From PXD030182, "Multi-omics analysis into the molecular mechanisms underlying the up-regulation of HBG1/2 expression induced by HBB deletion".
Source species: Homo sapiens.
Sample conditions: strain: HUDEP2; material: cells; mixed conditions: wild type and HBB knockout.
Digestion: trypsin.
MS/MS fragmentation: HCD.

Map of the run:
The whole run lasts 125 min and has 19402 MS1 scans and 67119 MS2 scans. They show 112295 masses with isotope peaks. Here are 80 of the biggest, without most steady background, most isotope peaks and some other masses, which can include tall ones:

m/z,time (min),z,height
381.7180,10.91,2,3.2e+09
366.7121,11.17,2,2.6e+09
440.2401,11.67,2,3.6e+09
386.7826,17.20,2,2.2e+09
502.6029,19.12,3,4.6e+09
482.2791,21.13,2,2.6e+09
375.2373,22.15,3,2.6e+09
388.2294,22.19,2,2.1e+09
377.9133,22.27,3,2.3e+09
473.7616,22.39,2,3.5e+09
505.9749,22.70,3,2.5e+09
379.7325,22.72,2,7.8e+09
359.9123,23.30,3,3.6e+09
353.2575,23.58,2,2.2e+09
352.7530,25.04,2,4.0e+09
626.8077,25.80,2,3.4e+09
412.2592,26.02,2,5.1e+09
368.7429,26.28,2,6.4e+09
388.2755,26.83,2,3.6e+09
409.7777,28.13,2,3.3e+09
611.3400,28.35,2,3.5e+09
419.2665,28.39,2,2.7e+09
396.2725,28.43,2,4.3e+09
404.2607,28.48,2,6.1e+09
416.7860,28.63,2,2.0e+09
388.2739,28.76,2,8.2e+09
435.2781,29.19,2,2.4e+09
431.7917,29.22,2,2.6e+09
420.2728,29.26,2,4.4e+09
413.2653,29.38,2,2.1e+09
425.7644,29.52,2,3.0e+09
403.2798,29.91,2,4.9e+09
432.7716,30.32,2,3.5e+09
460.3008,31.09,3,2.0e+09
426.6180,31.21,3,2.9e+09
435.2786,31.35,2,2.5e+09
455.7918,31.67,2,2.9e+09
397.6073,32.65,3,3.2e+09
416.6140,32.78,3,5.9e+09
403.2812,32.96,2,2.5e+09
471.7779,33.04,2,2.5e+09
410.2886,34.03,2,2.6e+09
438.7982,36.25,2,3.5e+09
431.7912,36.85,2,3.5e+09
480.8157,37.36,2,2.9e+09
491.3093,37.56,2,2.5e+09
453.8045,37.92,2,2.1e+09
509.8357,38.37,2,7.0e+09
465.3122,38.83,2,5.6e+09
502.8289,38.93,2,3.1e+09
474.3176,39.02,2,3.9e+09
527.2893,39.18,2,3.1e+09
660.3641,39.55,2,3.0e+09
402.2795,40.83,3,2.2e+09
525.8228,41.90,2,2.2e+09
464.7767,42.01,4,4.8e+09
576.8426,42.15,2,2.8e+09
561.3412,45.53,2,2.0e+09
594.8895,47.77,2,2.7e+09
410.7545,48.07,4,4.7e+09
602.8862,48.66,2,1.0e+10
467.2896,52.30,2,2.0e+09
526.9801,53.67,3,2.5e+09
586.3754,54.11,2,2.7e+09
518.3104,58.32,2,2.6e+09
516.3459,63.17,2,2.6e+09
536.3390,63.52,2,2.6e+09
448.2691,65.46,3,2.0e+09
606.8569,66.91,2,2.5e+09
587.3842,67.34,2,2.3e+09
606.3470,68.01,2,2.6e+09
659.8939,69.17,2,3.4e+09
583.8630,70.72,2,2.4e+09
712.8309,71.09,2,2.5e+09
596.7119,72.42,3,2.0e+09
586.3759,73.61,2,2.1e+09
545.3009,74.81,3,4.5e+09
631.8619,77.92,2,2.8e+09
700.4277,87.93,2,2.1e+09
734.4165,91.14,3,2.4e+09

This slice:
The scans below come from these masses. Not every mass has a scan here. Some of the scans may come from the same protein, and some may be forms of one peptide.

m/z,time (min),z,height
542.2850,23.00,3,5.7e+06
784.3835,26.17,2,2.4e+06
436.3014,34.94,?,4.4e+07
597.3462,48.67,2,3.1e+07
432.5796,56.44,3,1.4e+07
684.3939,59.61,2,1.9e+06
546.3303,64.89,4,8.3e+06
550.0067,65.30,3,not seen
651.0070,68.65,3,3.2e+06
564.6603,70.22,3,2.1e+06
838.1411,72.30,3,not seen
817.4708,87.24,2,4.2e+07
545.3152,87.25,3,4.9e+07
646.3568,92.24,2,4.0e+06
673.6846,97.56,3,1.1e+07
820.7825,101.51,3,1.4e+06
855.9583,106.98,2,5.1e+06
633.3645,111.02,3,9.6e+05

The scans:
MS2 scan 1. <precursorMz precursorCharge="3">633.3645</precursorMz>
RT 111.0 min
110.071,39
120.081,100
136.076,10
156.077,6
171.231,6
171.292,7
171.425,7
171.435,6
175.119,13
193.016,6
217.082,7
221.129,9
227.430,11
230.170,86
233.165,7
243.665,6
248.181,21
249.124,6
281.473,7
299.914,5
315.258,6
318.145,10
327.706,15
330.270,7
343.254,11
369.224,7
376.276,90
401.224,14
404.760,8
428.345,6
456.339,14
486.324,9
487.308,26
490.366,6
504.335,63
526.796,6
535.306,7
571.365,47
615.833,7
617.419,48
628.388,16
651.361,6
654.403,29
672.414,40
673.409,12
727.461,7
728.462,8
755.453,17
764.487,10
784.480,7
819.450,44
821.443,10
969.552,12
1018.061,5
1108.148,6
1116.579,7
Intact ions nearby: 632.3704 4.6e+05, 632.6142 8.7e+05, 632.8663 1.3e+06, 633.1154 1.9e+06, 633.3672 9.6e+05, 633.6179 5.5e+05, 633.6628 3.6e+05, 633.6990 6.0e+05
Peptide: [TMT6plex]-LLDTM[Oxidation]VDTFLQK[TMT6plex] (confidence 0.99)
Marked peaks:
120.081	immonium F
376.276	y1
230.170	tag ion
504.335	y2
617.419	y3
571.365	b3
819.450	b5
672.414	b4
654.403	b4-H2O
487.308	y2-NH3
755.453	b5-CH4SO
456.339	b2
969.552	b7-CH4SO
343.254	b1
764.487	y4
221.129	int. TF-CO
486.324	y2-H2O
1116.579	b8-H2O
217.082	int. DT
428.345	a2
315.258	a1
249.124	int. TF

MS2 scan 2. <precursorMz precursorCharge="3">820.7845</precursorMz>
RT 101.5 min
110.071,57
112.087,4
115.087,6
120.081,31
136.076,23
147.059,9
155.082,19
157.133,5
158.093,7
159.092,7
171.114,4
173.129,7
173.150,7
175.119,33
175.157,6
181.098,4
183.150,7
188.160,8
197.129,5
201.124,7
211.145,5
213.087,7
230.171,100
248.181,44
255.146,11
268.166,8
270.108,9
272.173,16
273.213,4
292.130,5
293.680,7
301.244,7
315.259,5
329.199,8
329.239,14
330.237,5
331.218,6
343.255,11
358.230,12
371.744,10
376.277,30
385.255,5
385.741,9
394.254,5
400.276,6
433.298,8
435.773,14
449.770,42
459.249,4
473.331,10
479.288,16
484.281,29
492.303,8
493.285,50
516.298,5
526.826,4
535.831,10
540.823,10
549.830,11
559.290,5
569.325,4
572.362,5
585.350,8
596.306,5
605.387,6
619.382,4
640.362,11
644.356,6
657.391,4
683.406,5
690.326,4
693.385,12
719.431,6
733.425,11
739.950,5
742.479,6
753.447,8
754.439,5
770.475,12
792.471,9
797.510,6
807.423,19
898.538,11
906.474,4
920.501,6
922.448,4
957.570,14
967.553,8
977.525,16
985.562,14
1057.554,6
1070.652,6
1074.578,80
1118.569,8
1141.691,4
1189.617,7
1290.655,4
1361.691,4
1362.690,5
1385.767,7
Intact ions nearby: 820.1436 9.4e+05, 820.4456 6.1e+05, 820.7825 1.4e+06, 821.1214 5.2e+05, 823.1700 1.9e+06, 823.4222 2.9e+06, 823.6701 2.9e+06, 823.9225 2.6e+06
Peptide: [TMT6plex]-RAEALQSIATDPGLYQMLPR selected as M+1 (confidence 0.99)
Marked peaks:
230.171	tag ion
1074.578	y9
493.285	b7++
449.770	b6++
175.119	y1
484.281	b7-H2O++
136.076	immonium Y
807.423	y6
155.082	int. PG
272.173	y2
977.525	y8
957.570	a7
985.562	b7
693.385	b11++
770.475	b5
640.362	b4-NH3
255.146	y2-NH3
549.830	b8++
898.538	b6
540.823	b8-H2O++
385.741	b5++
270.108	int. DPG
585.350	b9++
329.199	b4++
967.553	b7-H2O
268.166	int. PGL
753.447	b5-NH3
173.129	int. SI-CO
158.093	y1-NH3
201.124	int. SI
1385.767	b11
213.087	int. DP
293.680	b3++
1189.617	y10
183.150	int. LP-CO
920.501	y7
644.356	y5
1057.554	y9-NH3
742.479	a5
1362.690	y12 iso1
385.255	y3
559.290	int. PGLYQ
211.145	int. LP
292.130	int. YQ
516.298	y4
112.087	immonium R-NH3
1290.655	y11
657.391	b4
1361.691	y12
690.326	int. PGLYQM
569.325	b3-NH3
171.114	int. GL

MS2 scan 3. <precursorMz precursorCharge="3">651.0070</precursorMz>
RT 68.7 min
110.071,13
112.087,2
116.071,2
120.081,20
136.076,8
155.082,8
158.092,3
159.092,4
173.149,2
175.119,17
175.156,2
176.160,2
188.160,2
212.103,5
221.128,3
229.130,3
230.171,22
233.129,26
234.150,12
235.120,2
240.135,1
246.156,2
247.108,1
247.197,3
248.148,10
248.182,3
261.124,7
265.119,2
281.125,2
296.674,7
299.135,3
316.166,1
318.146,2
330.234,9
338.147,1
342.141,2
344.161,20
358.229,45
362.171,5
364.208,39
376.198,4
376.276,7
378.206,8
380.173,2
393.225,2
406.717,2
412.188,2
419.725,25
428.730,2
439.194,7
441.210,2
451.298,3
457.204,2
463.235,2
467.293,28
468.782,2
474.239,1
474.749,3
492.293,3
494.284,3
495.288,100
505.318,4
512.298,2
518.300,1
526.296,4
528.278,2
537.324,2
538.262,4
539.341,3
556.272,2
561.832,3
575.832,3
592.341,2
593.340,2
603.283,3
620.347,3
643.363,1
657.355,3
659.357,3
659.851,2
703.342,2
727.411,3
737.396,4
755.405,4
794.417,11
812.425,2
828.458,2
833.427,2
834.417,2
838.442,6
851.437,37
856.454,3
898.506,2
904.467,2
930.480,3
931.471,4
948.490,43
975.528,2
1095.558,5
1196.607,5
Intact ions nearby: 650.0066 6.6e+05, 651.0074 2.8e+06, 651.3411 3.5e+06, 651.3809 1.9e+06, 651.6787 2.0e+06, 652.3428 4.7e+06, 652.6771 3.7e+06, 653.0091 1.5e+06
Peptide: [TMT6plex]-QHPYTFPGGSGTVFAR (confidence 0.99)
Marked peaks:
495.288	b2
358.229	b1
948.490	y10
851.437	y9
467.293	a2
233.129	int. PY-CO
419.725	b5-H2O++
230.171	tag ion
120.081	immonium F
344.161	int. PYT-H2O
175.119	y1
110.071	immonium H
794.417	y8
248.148	b2++
330.234	a1
155.082	int. PG
136.076	immonium Y
378.206	b4++
261.124	int. PY
296.674	b3++
838.442	b5-H2O
212.103	int. PGG
1095.558	y11
1196.607	y12
362.171	int. PYT
737.396	y7
931.471	y10-NH3
376.198	y3-NH3
755.405	b4
299.135	int. PGGS
492.293	y4
158.092	y1-NH3
727.411	a4
229.130	y2-NH3
930.480	y10-H2O
474.749	y10++
856.454	b5
833.427	y9-H2O
246.156	y2
593.340	y5
393.225	y3
235.120	int. HP
265.119	int. YT
112.087	immonium R-NH3
428.730	b5++
834.417	y9-NH3
457.204	int. PGGSGT
592.341	b3
828.458	a5
412.188	int. YTF
247.108	int. YT-H2O

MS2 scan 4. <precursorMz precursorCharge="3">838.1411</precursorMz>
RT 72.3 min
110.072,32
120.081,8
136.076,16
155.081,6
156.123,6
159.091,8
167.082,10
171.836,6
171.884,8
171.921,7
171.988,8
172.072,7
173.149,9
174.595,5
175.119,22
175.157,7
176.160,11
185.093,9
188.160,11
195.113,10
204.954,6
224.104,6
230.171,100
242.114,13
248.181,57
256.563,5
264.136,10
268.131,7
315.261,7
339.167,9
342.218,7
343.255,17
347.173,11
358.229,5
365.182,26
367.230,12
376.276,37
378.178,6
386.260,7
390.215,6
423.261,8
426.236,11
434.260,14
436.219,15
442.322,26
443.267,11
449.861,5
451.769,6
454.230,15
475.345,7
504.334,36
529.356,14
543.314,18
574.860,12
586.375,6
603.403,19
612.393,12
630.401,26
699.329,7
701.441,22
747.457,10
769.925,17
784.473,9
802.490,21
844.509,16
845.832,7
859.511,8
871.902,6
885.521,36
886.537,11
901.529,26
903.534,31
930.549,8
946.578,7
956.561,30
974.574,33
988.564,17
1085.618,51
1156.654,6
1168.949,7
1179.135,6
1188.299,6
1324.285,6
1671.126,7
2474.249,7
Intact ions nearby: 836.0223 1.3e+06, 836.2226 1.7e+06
Peptide: [TMT6plex]-LVSTATTAPPSTAPSGPGSVQK[TMT6plex] (confidence 0.99)
Marked peaks:
230.171	tag ion
1085.618	y9
376.276	y1
885.521	b7-H2O
504.334	y2
974.574	b8
903.534	b7
956.561	b8-H2O
630.401	b4
901.529	y7
442.322	b2
701.441	b5
802.490	b6
603.403	y3
543.314	y9++
343.255	b1
769.925	y14++
988.564	y8
844.509	y6
454.230	int. PPSTA
529.356	b3
242.114	int. PSG
612.393	b4-H2O
747.457	y5
195.113	int. PP
167.082	int. PS-H2O
784.473	b6-H2O
185.093	int. PS
339.167	int. PSGP
315.261	a1
946.578	a8
155.081	int. GP
1156.654	y10
586.375	y3-NH3
224.104	int. PSG-H2O

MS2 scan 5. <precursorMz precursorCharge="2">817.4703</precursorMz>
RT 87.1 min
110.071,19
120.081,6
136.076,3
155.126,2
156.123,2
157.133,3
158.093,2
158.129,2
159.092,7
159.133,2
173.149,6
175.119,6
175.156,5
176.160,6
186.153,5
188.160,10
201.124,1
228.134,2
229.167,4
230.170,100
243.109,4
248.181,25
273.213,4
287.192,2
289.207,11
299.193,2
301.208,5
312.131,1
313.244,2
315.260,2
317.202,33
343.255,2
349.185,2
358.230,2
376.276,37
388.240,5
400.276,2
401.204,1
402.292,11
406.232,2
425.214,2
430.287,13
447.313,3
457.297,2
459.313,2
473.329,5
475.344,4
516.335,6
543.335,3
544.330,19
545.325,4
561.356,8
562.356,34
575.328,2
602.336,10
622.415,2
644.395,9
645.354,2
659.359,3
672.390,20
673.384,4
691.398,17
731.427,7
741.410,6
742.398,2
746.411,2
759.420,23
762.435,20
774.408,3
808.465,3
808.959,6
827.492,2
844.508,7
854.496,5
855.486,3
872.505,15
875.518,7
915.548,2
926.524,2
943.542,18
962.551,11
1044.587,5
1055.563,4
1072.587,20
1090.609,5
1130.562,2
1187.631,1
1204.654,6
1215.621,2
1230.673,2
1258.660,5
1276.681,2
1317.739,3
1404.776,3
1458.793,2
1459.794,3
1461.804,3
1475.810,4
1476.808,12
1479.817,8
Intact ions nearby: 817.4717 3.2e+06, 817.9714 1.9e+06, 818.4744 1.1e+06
Peptide: [TMT6plex]-SLNQSLAEWK[TMT6plex] (confidence 0.99)
Marked peaks:
230.170	tag ion
376.276	y1
562.356	y2
317.202	b1
759.420	b5
672.390	b4
1072.587	b8
762.435	y4
544.330	b3
943.542	b7
691.398	y3
872.505	b6
430.287	b2
962.551	y6
289.207	a1
402.292	a2
644.395	a4
159.092	immonium W
731.427	a5
844.508	a6
875.518	y5
1204.654	y8
741.410	b5-H2O
808.959	parent-NH3++
516.335	a3
854.496	b6-H2O
1090.609	y7
1044.587	a8
1258.660	b9
673.384	y3-H2O
1055.563	b8-NH3
243.109	int. NQ
545.325	y2-NH3
1317.739	y9
855.486	b6-NH3
808.465	parent-H2O++
742.398	b5-NH3
926.524	b7-NH3
915.548	a7
1230.673	a9
228.134	int. LN
201.124	int. SL
1187.631	y8-NH3
401.204	int. SLAE

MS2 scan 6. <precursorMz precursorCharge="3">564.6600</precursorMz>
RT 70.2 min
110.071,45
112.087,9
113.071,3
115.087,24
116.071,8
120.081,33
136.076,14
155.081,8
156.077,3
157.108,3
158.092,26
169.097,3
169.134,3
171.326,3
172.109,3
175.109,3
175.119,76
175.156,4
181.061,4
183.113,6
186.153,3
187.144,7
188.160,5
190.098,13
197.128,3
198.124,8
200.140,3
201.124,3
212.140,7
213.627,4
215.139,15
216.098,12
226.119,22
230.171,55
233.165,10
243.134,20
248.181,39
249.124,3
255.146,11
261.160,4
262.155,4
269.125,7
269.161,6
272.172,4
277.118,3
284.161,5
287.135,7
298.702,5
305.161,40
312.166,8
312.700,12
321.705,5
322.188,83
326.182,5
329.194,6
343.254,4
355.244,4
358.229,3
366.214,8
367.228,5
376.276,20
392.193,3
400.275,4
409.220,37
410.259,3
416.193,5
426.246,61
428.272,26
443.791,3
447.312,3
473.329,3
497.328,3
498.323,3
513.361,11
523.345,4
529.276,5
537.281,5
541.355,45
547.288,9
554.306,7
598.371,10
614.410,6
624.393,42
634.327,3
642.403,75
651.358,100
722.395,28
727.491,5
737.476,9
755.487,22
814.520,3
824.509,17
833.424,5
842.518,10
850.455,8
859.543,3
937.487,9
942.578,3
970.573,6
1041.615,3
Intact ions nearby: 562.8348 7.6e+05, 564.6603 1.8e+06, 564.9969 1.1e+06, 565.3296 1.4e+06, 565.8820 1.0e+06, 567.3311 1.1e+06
Peptide: [TMT6plex]-PTLTLSQAPQPGPR (confidence 0.99)
Marked peaks:
651.358	y6
175.119	y1
642.403	b4
426.246	y4
230.171	tag ion
541.355	b3
624.393	b4-H2O
409.220	y4-NH3
722.395	y7
428.272	b2
158.092	y1-NH3
755.487	b5
226.119	int. PQ
824.509	b6-H2O
215.139	int. TL
216.098	int. SQ
513.361	a3
255.146	y2-NH3
842.518	b6
112.087	immonium R-NH3
937.487	y9
737.476	b5-H2O
198.124	int. PQ-CO
850.455	y8
155.081	int. PG
312.166	y3-NH3
269.125	int. SQA-H2O
187.144	int. TL-CO
287.135	int. SQA
554.306	y5
329.194	y3
614.410	a4
183.113	int. LS-H2O
970.573	b7
537.281	y5-NH3
833.424	y8-NH3
326.182	y6++
727.491	a5
213.627	y4++
523.345	b3-H2O
400.275	a2
272.172	y2
634.327	y6-NH3
1041.615	b8
814.520	a6
197.128	int. TL-H2O
169.097	int. AP
942.578	a7
410.259	b2-H2O
201.124	int. LS
157.108	y1-H2O

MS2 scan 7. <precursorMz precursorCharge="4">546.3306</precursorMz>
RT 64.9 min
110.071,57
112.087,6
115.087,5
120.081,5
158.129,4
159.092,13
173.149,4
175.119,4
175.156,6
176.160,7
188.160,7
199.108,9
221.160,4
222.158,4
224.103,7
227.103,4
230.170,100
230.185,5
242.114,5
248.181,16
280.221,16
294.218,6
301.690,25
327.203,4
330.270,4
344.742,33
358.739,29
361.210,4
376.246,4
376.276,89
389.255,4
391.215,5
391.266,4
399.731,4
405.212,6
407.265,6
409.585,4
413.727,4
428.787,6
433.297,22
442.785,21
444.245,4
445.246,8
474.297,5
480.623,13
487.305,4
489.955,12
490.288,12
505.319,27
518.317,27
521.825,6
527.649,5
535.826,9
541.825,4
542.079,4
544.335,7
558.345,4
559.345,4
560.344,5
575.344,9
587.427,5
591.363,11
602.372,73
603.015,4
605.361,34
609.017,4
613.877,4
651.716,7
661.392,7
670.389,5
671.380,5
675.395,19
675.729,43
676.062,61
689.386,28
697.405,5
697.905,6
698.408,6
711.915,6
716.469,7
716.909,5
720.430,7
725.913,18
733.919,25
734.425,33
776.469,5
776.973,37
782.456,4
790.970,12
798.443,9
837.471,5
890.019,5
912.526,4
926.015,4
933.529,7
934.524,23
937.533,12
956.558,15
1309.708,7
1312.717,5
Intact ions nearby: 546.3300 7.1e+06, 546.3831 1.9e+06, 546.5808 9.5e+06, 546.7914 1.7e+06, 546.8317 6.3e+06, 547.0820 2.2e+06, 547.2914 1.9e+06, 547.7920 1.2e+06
Peptide: [TMT6plex]-K[TMT6plex]EPAWRPSGIPEK[TMT6plex] (confidence 0.99)
Marked peaks:
230.170	tag ion
376.276	y1
602.372	y3
605.361	b6-NH3++
734.425	b9++
358.739	b2++
505.319	y2
733.919	y11++
301.690	y3++
442.785	b4++
725.913	b9-NH3++
956.558	y7
159.092	immonium W
490.288	b9+++ iso1
790.970	b10++
489.955	b9+++
535.826	b5++
798.443	y12++
716.469	b2
224.103	int. PSG-H2O
112.087	immonium R-NH3
294.218	b1++
698.408	b8-NH3++ iso2
697.905	b8-NH3++ iso1
407.265	b3++
242.114	int. PSG
697.405	b8-NH3++
527.649	b10+++
587.427	b1
409.585	b6+++
542.079	parent-H2O++++ iso1
613.877	b6++
487.305	y2-H2O
603.015	b12+++
541.825	parent-H2O++++
782.456	b10-NH3++

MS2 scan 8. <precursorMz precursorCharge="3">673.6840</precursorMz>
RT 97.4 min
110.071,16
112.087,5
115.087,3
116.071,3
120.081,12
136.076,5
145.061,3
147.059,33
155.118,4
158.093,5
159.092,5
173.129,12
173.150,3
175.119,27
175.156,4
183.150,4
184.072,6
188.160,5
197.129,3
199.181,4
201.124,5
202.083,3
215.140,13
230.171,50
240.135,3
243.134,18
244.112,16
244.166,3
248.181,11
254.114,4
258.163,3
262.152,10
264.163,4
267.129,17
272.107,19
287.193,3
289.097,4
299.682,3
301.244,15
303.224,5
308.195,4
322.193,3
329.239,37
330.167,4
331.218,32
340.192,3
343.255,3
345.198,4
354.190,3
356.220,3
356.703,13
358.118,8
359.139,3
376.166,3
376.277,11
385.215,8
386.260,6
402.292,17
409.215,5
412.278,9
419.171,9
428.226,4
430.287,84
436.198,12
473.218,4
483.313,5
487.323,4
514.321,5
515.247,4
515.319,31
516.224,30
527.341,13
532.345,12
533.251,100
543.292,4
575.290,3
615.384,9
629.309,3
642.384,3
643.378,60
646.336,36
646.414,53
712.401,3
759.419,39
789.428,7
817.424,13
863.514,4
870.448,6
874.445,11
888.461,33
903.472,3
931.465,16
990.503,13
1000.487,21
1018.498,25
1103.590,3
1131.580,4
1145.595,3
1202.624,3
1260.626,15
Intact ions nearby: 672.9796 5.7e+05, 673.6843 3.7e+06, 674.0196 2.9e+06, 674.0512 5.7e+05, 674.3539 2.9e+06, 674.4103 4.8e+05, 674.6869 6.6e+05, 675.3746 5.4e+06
Peptide: [+229.1629]-VWQC[+71.0371]GGSLEIIPC[+71.0371]SR (confidence 0.90)
Marked peaks:
533.251	y4
643.378	b3
230.171	tag ion
759.419	y6
329.239	b1
646.336	y5
888.461	y7
515.319	b2
516.224	y4-NH3
175.119	y1
1018.498	b7
1000.487	b7-H2O
272.107	int. PC[+71.0371]
243.134	int. LE
267.129	y4++
244.112	int. PC[+71.0371]-CO
931.465	b6
301.244	a1
1260.626	b9
990.503	a7
215.140	int. LE-CO
817.424	b4
173.129	int. SL-CO
436.198	y3
874.445	b5
262.152	y2
615.384	a3
419.171	y3-NH3
789.428	a4
184.072	int. GGS-H2O
870.448	y7-H2O
201.124	int. SL
158.093	y1-NH3
112.087	immonium R-NH3
159.092	immonium W
1131.580	b8
289.097	int. C[+71.0371]GG
330.167	int. SLE
487.323	a2
629.309	y5-NH3
202.083	int. GGS
1145.595	y10
1103.590	a8
903.472	a6
359.139	int. PC[+71.0371]S
145.061	int. GS
356.220	int. LEI
1202.624	y11

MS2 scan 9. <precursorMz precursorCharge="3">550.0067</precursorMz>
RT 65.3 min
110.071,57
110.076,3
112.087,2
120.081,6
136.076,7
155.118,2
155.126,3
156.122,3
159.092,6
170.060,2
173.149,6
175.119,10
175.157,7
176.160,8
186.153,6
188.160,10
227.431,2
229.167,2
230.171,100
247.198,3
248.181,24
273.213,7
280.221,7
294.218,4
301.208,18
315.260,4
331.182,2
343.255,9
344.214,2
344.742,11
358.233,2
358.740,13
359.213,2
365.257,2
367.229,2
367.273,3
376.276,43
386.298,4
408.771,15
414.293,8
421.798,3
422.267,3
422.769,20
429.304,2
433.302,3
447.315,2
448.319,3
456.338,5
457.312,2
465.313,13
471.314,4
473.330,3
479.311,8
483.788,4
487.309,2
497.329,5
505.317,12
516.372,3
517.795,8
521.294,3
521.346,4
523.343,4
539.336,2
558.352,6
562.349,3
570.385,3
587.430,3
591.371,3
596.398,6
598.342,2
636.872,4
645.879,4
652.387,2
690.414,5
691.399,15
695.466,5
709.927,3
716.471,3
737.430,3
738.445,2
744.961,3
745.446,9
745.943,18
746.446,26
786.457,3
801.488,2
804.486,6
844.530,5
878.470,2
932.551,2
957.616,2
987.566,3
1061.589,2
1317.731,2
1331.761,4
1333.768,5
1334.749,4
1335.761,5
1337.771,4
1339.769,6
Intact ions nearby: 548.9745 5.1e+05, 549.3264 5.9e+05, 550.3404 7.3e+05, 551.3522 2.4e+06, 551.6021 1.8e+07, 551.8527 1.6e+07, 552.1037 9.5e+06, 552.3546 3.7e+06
Peptide: [TMT6plex]-K[TMT6plex]EQLWEK[TMT6plex] (confidence 0.99)
Marked peaks:
230.171	tag ion
376.276	y1
422.769	b3++
691.399	y3
358.740	b2++
505.317	y2
479.311	b4++
804.486	y4
159.092	immonium W
844.530	b3
636.872	b6++
294.218	b1++
716.471	b2
587.430	b1
1061.589	y6
487.309	y2-H2O
957.616	b4

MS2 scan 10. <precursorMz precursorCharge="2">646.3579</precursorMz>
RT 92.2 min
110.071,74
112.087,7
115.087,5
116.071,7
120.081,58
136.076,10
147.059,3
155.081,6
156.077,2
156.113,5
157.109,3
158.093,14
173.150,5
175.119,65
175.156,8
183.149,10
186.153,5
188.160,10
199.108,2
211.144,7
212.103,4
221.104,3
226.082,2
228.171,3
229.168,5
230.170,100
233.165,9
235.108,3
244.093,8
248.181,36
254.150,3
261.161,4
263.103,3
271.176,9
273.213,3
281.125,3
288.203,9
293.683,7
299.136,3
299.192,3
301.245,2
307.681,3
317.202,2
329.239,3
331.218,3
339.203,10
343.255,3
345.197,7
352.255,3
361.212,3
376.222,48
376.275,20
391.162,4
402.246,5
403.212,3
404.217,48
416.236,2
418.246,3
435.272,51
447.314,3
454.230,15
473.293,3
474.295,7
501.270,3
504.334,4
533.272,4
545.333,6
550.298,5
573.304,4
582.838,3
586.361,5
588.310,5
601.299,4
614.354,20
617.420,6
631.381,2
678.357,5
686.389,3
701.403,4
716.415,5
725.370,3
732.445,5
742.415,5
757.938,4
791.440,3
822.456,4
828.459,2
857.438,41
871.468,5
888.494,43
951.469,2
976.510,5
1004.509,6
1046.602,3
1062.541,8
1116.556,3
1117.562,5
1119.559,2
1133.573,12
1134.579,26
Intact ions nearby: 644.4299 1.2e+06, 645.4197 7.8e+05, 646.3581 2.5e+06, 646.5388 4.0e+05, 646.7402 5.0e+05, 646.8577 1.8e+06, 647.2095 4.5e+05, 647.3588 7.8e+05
Peptide: [+229.1629]-C[+71.0371]PLQDFLR (confidence 0.90)
Marked peaks:
230.170	tag ion
175.119	y1
120.081	immonium F
435.272	y3
376.222	a1
404.217	b1
888.494	y7
857.438	b5
614.354	b3
454.230	int. PLQD
158.093	y1-NH3
339.203	int. PLQ
183.149	int. PL-CO
233.165	int. FL-CO
271.176	y2-NH3
288.203	y2
244.093	int. QD
211.144	int. PL
112.087	immonium R-NH3
1004.509	b6
871.468	y7-NH3
678.357	y5
976.510	a6
742.415	b4
550.298	y4
586.361	a3
601.299	int. PLQDF
391.162	int. QDF
261.161	int. FL
533.272	y4-NH3
791.440	y6
263.103	int. DF
418.246	y3-NH3
235.108	int. DF-CO
501.270	b2
157.109	y1-H2O

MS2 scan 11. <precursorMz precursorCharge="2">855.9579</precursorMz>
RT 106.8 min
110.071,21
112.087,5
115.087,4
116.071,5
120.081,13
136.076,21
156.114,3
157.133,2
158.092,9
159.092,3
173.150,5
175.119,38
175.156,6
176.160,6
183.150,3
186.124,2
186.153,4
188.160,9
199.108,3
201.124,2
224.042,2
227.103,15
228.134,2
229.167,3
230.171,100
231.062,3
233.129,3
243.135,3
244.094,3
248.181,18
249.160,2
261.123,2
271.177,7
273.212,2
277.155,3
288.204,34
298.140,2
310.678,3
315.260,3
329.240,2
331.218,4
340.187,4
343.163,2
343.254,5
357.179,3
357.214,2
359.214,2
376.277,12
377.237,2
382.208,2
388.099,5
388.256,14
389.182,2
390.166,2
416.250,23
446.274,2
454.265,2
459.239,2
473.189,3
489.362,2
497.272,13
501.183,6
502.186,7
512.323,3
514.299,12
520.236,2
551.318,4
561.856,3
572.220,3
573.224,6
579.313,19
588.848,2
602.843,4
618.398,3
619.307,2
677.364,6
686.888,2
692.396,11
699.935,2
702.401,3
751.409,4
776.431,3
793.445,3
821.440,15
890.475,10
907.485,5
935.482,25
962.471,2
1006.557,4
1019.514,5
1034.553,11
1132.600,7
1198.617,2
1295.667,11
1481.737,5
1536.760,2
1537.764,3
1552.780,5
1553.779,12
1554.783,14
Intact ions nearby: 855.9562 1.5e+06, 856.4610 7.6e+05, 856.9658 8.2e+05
Peptide: [TMT6plex]-WYLENVYPELR (confidence 0.99)
Marked peaks:
230.171	tag ion
175.119	y1
288.204	y2
935.482	b5
416.250	b1
136.076	immonium Y
579.313	b2
821.440	b4
227.103	int. PE
388.256	a1
497.272	y4-NH3
514.299	y4
692.396	b3
1295.667	y10
1034.553	b6
890.475	y7
158.092	y1-NH3
271.177	y2-NH3
1132.600	y9
677.364	y5
907.485	a5
112.087	immonium R-NH3
1019.514	y8
551.318	a2
340.187	int. PEL
1006.557	a6
159.092	immonium W
199.108	int. PE-CO
277.155	int. YL
244.094	int. EN
776.431	y6
233.129	int. YP-CO
793.445	a4
357.179	int. LEN
243.135	int. LE
261.123	int. YP
343.163	int. ENV
249.160	int. YL-CO
390.166	int. YPE

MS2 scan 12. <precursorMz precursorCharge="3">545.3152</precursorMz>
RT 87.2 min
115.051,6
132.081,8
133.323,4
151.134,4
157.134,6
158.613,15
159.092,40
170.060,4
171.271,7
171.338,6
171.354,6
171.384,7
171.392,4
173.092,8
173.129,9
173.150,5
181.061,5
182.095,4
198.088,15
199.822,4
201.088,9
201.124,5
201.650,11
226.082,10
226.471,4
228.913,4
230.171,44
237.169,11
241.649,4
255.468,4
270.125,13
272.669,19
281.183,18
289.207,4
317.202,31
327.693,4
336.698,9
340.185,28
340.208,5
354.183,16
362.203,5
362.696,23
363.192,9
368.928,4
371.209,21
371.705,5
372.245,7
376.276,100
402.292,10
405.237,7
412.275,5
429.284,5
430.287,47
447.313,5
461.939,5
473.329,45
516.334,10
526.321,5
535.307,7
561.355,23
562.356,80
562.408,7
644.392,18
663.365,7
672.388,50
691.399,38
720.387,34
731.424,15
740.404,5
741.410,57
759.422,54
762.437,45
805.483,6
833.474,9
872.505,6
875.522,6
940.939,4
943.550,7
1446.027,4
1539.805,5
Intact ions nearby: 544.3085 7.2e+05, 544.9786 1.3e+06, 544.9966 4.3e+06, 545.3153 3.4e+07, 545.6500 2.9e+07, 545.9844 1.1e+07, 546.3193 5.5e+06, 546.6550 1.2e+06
Same neutral mass as scan 5, at another charge and at about the same time. The peaks in common include scan 5's b5, b6, b7, y1, y2, y3, y4 and y5.
Peptide: [TMT6plex]-SLNQSLAEWK[TMT6plex] (confidence 0.99)
Marked peaks:
376.276	y1
562.356	y2
741.410	b5-H2O
759.422	b5
672.388	b4
430.287	b2
762.437	y4
230.171	tag ion
159.092	immonium W
691.399	y3
317.202	b1
644.392	a4
731.424	a5
516.334	a3
402.292	a2
201.088	int. AE
173.129	int. SL-CO
173.092	int. AE-CO
943.550	b7
875.522	y5
872.505	b6
526.321	b3-H2O
412.275	b2-H2O
201.124	int. SL
289.207	a1

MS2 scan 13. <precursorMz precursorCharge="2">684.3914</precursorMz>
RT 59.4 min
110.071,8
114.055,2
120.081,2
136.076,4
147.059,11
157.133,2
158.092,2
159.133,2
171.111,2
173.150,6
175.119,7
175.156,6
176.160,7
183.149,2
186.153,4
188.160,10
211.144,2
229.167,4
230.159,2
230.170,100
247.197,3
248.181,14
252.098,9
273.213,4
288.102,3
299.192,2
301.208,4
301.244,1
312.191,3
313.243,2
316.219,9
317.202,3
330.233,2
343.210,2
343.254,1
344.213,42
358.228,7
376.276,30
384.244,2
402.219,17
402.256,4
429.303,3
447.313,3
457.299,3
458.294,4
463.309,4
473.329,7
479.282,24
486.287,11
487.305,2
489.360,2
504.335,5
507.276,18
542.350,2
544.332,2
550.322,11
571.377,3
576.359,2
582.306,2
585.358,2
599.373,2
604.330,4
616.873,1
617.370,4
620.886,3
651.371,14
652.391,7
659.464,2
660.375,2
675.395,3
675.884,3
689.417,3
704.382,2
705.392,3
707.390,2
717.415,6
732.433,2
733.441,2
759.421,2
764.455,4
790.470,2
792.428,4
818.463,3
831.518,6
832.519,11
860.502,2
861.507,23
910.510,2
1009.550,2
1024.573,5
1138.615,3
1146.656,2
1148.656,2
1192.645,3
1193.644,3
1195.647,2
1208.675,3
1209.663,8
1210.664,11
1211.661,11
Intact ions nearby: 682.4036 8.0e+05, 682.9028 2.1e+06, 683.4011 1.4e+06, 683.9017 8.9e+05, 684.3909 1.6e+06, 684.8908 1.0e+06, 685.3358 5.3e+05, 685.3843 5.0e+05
Peptide: [+229.1629]-NYPLTC[+71.0371]K[+229.1629] (confidence 0.90)
Marked peaks:
230.170	tag ion
344.213	b1
376.276	y1
479.282	a2
861.507	y5
507.276	b2
651.371	y3
550.322	y2
316.219	a1
717.415	b4
1024.573	y6
764.455	y4
136.076	immonium Y
604.330	b3
689.417	a4
675.884	parent-NH3++
818.463	b5
312.191	int. PLT
790.470	a5

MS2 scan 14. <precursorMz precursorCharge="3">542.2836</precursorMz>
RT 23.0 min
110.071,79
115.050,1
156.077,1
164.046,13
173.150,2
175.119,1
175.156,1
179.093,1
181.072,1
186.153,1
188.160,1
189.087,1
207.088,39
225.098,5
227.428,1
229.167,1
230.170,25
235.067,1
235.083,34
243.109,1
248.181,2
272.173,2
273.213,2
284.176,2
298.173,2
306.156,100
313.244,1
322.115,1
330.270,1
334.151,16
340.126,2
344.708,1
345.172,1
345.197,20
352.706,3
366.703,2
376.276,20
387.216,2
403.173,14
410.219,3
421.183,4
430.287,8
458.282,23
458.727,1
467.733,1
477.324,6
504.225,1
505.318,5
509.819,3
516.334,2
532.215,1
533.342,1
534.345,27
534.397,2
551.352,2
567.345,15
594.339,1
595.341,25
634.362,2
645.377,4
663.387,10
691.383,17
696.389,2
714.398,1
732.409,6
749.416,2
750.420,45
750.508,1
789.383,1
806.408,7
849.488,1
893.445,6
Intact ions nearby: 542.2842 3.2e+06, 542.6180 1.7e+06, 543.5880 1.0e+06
Peptide: [TMT6plex]-DLHHSN[Deamidated]GEEK[TMT6plex] (confidence 0.99)
Marked peaks:
110.071	immonium H
595.341	b3
230.170	tag ion
458.282	b2
376.276	y1
345.197	b1
691.383	y4
567.345	a3
430.287	a2
806.408	y5
893.445	y6
505.318	y2
410.219	b5++
634.362	y3
340.126	int. HSN[Deamidated]
366.703	b4++
298.173	b3++
322.115	int. HSN[Deamidated]-H2O
467.733	b6++
458.727	b6-H2O++
789.383	y5-NH3

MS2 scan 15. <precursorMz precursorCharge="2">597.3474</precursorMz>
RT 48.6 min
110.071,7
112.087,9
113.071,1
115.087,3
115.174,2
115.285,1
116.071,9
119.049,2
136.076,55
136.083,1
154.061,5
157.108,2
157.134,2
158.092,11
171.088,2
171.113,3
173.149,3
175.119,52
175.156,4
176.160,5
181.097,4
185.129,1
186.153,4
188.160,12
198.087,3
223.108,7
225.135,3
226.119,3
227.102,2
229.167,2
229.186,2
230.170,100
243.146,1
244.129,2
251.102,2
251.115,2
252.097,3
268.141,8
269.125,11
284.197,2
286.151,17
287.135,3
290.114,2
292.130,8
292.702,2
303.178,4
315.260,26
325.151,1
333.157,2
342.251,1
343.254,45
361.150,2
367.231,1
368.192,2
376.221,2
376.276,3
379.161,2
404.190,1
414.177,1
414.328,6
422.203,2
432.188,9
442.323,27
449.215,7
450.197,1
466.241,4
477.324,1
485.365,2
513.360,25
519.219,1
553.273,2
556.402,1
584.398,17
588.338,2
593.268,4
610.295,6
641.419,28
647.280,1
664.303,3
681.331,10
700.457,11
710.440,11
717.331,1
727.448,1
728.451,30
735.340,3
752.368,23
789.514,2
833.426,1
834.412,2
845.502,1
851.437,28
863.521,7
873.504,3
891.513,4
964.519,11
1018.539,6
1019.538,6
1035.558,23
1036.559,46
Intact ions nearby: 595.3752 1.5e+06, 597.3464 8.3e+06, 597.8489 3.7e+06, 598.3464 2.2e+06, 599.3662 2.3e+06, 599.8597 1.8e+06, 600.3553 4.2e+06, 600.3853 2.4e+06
Peptide: [TMT6plex]-LVAAGSYQR (confidence 0.99)
Marked peaks:
230.170	tag ion
136.076	immonium Y
175.119	y1
343.254	b1
728.451	b6
851.437	y8
641.419	b5
442.323	b2
315.260	a1
513.360	b3
752.368	y7
286.151	y2-NH3
584.398	b4
700.457	a6
710.440	b6-H2O
158.092	y1-NH3
681.331	y6
112.087	immonium R-NH3
292.130	int. YQ
449.215	y3-NH3
863.521	a7
223.108	int. SY-CO
414.328	a2
610.295	y5
303.178	y2
891.513	b7
593.268	y5-NH3
466.241	y3
735.340	y7-NH3
873.504	b7-H2O
664.303	y6-NH3
287.135	int. AAGS
171.113	int. VA
361.150	int. SYQ-H2O
553.273	y4
379.161	int. SYQ
485.365	a3
588.338	parent-H2O++
157.108	y1-H2O
834.412	y8-NH3
251.102	int. SY
833.426	y8-H2O
556.402	a4

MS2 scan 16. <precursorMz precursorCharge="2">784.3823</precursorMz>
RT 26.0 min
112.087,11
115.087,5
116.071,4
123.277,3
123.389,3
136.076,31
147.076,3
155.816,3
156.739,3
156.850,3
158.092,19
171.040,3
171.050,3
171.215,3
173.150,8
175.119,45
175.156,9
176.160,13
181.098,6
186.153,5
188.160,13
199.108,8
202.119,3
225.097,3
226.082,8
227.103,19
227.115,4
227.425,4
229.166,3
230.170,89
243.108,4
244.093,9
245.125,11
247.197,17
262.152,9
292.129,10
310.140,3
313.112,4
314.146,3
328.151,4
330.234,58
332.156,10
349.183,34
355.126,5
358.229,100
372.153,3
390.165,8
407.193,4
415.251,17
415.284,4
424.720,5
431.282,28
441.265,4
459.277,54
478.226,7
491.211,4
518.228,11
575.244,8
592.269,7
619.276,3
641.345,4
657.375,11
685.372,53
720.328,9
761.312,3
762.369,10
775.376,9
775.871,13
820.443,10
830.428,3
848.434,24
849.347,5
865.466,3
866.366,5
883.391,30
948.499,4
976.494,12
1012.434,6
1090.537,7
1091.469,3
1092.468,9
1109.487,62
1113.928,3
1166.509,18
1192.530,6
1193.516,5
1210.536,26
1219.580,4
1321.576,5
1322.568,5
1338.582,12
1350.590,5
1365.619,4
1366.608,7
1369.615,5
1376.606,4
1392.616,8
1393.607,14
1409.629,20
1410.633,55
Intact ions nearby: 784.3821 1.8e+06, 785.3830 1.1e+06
Peptide: [TMT6plex]-QTPEYQNESSR (confidence 0.99)
Marked peaks:
358.229	b1
230.170	tag ion
1109.487	y9
330.234	a1
459.277	b2
685.372	b4
175.119	y1
349.183	y3
136.076	immonium Y
883.391	y7
431.282	a2
1210.536	y10
848.434	b5
158.092	y1-NH3
227.103	int. PE
775.871	parent-NH3++
976.494	b6
112.087	immonium R-NH3
518.228	int. PEYQ
245.125	y2-NH3
657.375	a4
292.129	int. YQ
820.443	a5
332.156	y3-NH3
262.152	y2
720.328	y6
244.093	int. NE
775.376	parent-H2O++
1092.468	y9-NH3
199.108	int. TP
390.165	int. PEY
575.244	y5-NH3
226.082	int. NE-H2O
1090.537	b7
592.269	y5
478.226	y4
1192.530	y10-H2O
1012.434	y8
181.098	int. TP-H2O
866.366	y7-NH3
1193.516	y10-NH3
441.265	b2-H2O
243.108	int. QN
491.211	int. TPEY
1376.606	b10-NH3
328.151	int. TPE
1219.580	b8
948.499	a6
761.312	int. PEYQNE
372.153	int. QNE
1091.469	y9-H2O
830.428	b5-H2O
310.140	int. TPE-H2O

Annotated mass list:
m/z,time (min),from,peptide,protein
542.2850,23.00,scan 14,[TMT6plex]-DLHHSN[Deamidated]GEEK[TMT6plex],GALNT2
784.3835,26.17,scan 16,[TMT6plex]-QTPEYQNESSR,ACP2
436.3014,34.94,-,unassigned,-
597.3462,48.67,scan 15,[TMT6plex]-LVAAGSYQR,PMF1
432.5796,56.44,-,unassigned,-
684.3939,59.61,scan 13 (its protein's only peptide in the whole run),[+229.1629]-NYPLTC[+71.0371]K[+229.1629],FCHSD2 (rests on one peptide)
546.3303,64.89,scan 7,[TMT6plex]-K[TMT6plex]EPAWRPSGIPEK[TMT6plex],PMF1
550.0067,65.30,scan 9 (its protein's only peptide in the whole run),[TMT6plex]-K[TMT6plex]EQLWEK[TMT6plex],NOP53 (rests on one peptide)
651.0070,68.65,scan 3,[TMT6plex]-QHPYTFPGGSGTVFAR,GALNT2
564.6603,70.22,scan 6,[TMT6plex]-PTLTLSQAPQPGPR,TAF6
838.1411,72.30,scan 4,[TMT6plex]-LVSTATTAPPSTAPSGPGSVQK[TMT6plex],TAF6
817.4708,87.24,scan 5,[TMT6plex]-SLNQSLAEWK[TMT6plex],ATP1B3
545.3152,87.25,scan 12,[TMT6plex]-SLNQSLAEWK[TMT6plex],ATP1B3
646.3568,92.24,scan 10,[+229.1629]-C[+71.0371]PLQDFLR,ACP2
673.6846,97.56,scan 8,[+229.1629]-VWQC[+71.0371]GGSLEIIPC[+71.0371]SR,GALNT2
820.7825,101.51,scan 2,[TMT6plex]-RAEALQSIATDPGLYQMLPR selected as M+1,TAF6
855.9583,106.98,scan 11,[TMT6plex]-WYLENVYPELR,GALNT2
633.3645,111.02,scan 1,[TMT6plex]-LLDTM[Oxidation]VDTFLQK[TMT6plex],PMF1

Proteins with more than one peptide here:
- Scans 1, 7 and 15: 3 peptides of Polyamine-modulated factor 1 (PMF1, Q6P1K2). These scans cover residues 37-57 and 119-131 of its 205 residues.
- Scans 2, 4 and 6: 3 peptides of Transcription initiation factor TFIID subunit 6 (TAF6, P49848). These scans cover residues 239-258, 489-502 and 584-605 of its 677 residues.
- Scans 3, 8, 11 and 14: 4 peptides of Polypeptide N-acetylgalactosaminyltransferase 2 (GALNT2, Q10471). These scans cover residues 55-64, 342-356, 364-379 and 428-438 of its 571 residues.
- Scans 10 and 16: 2 peptides of Lysosomal acid phosphatase (ACP2, P11117). These scans cover residues 171-181 and 349-356 of its 423 residues.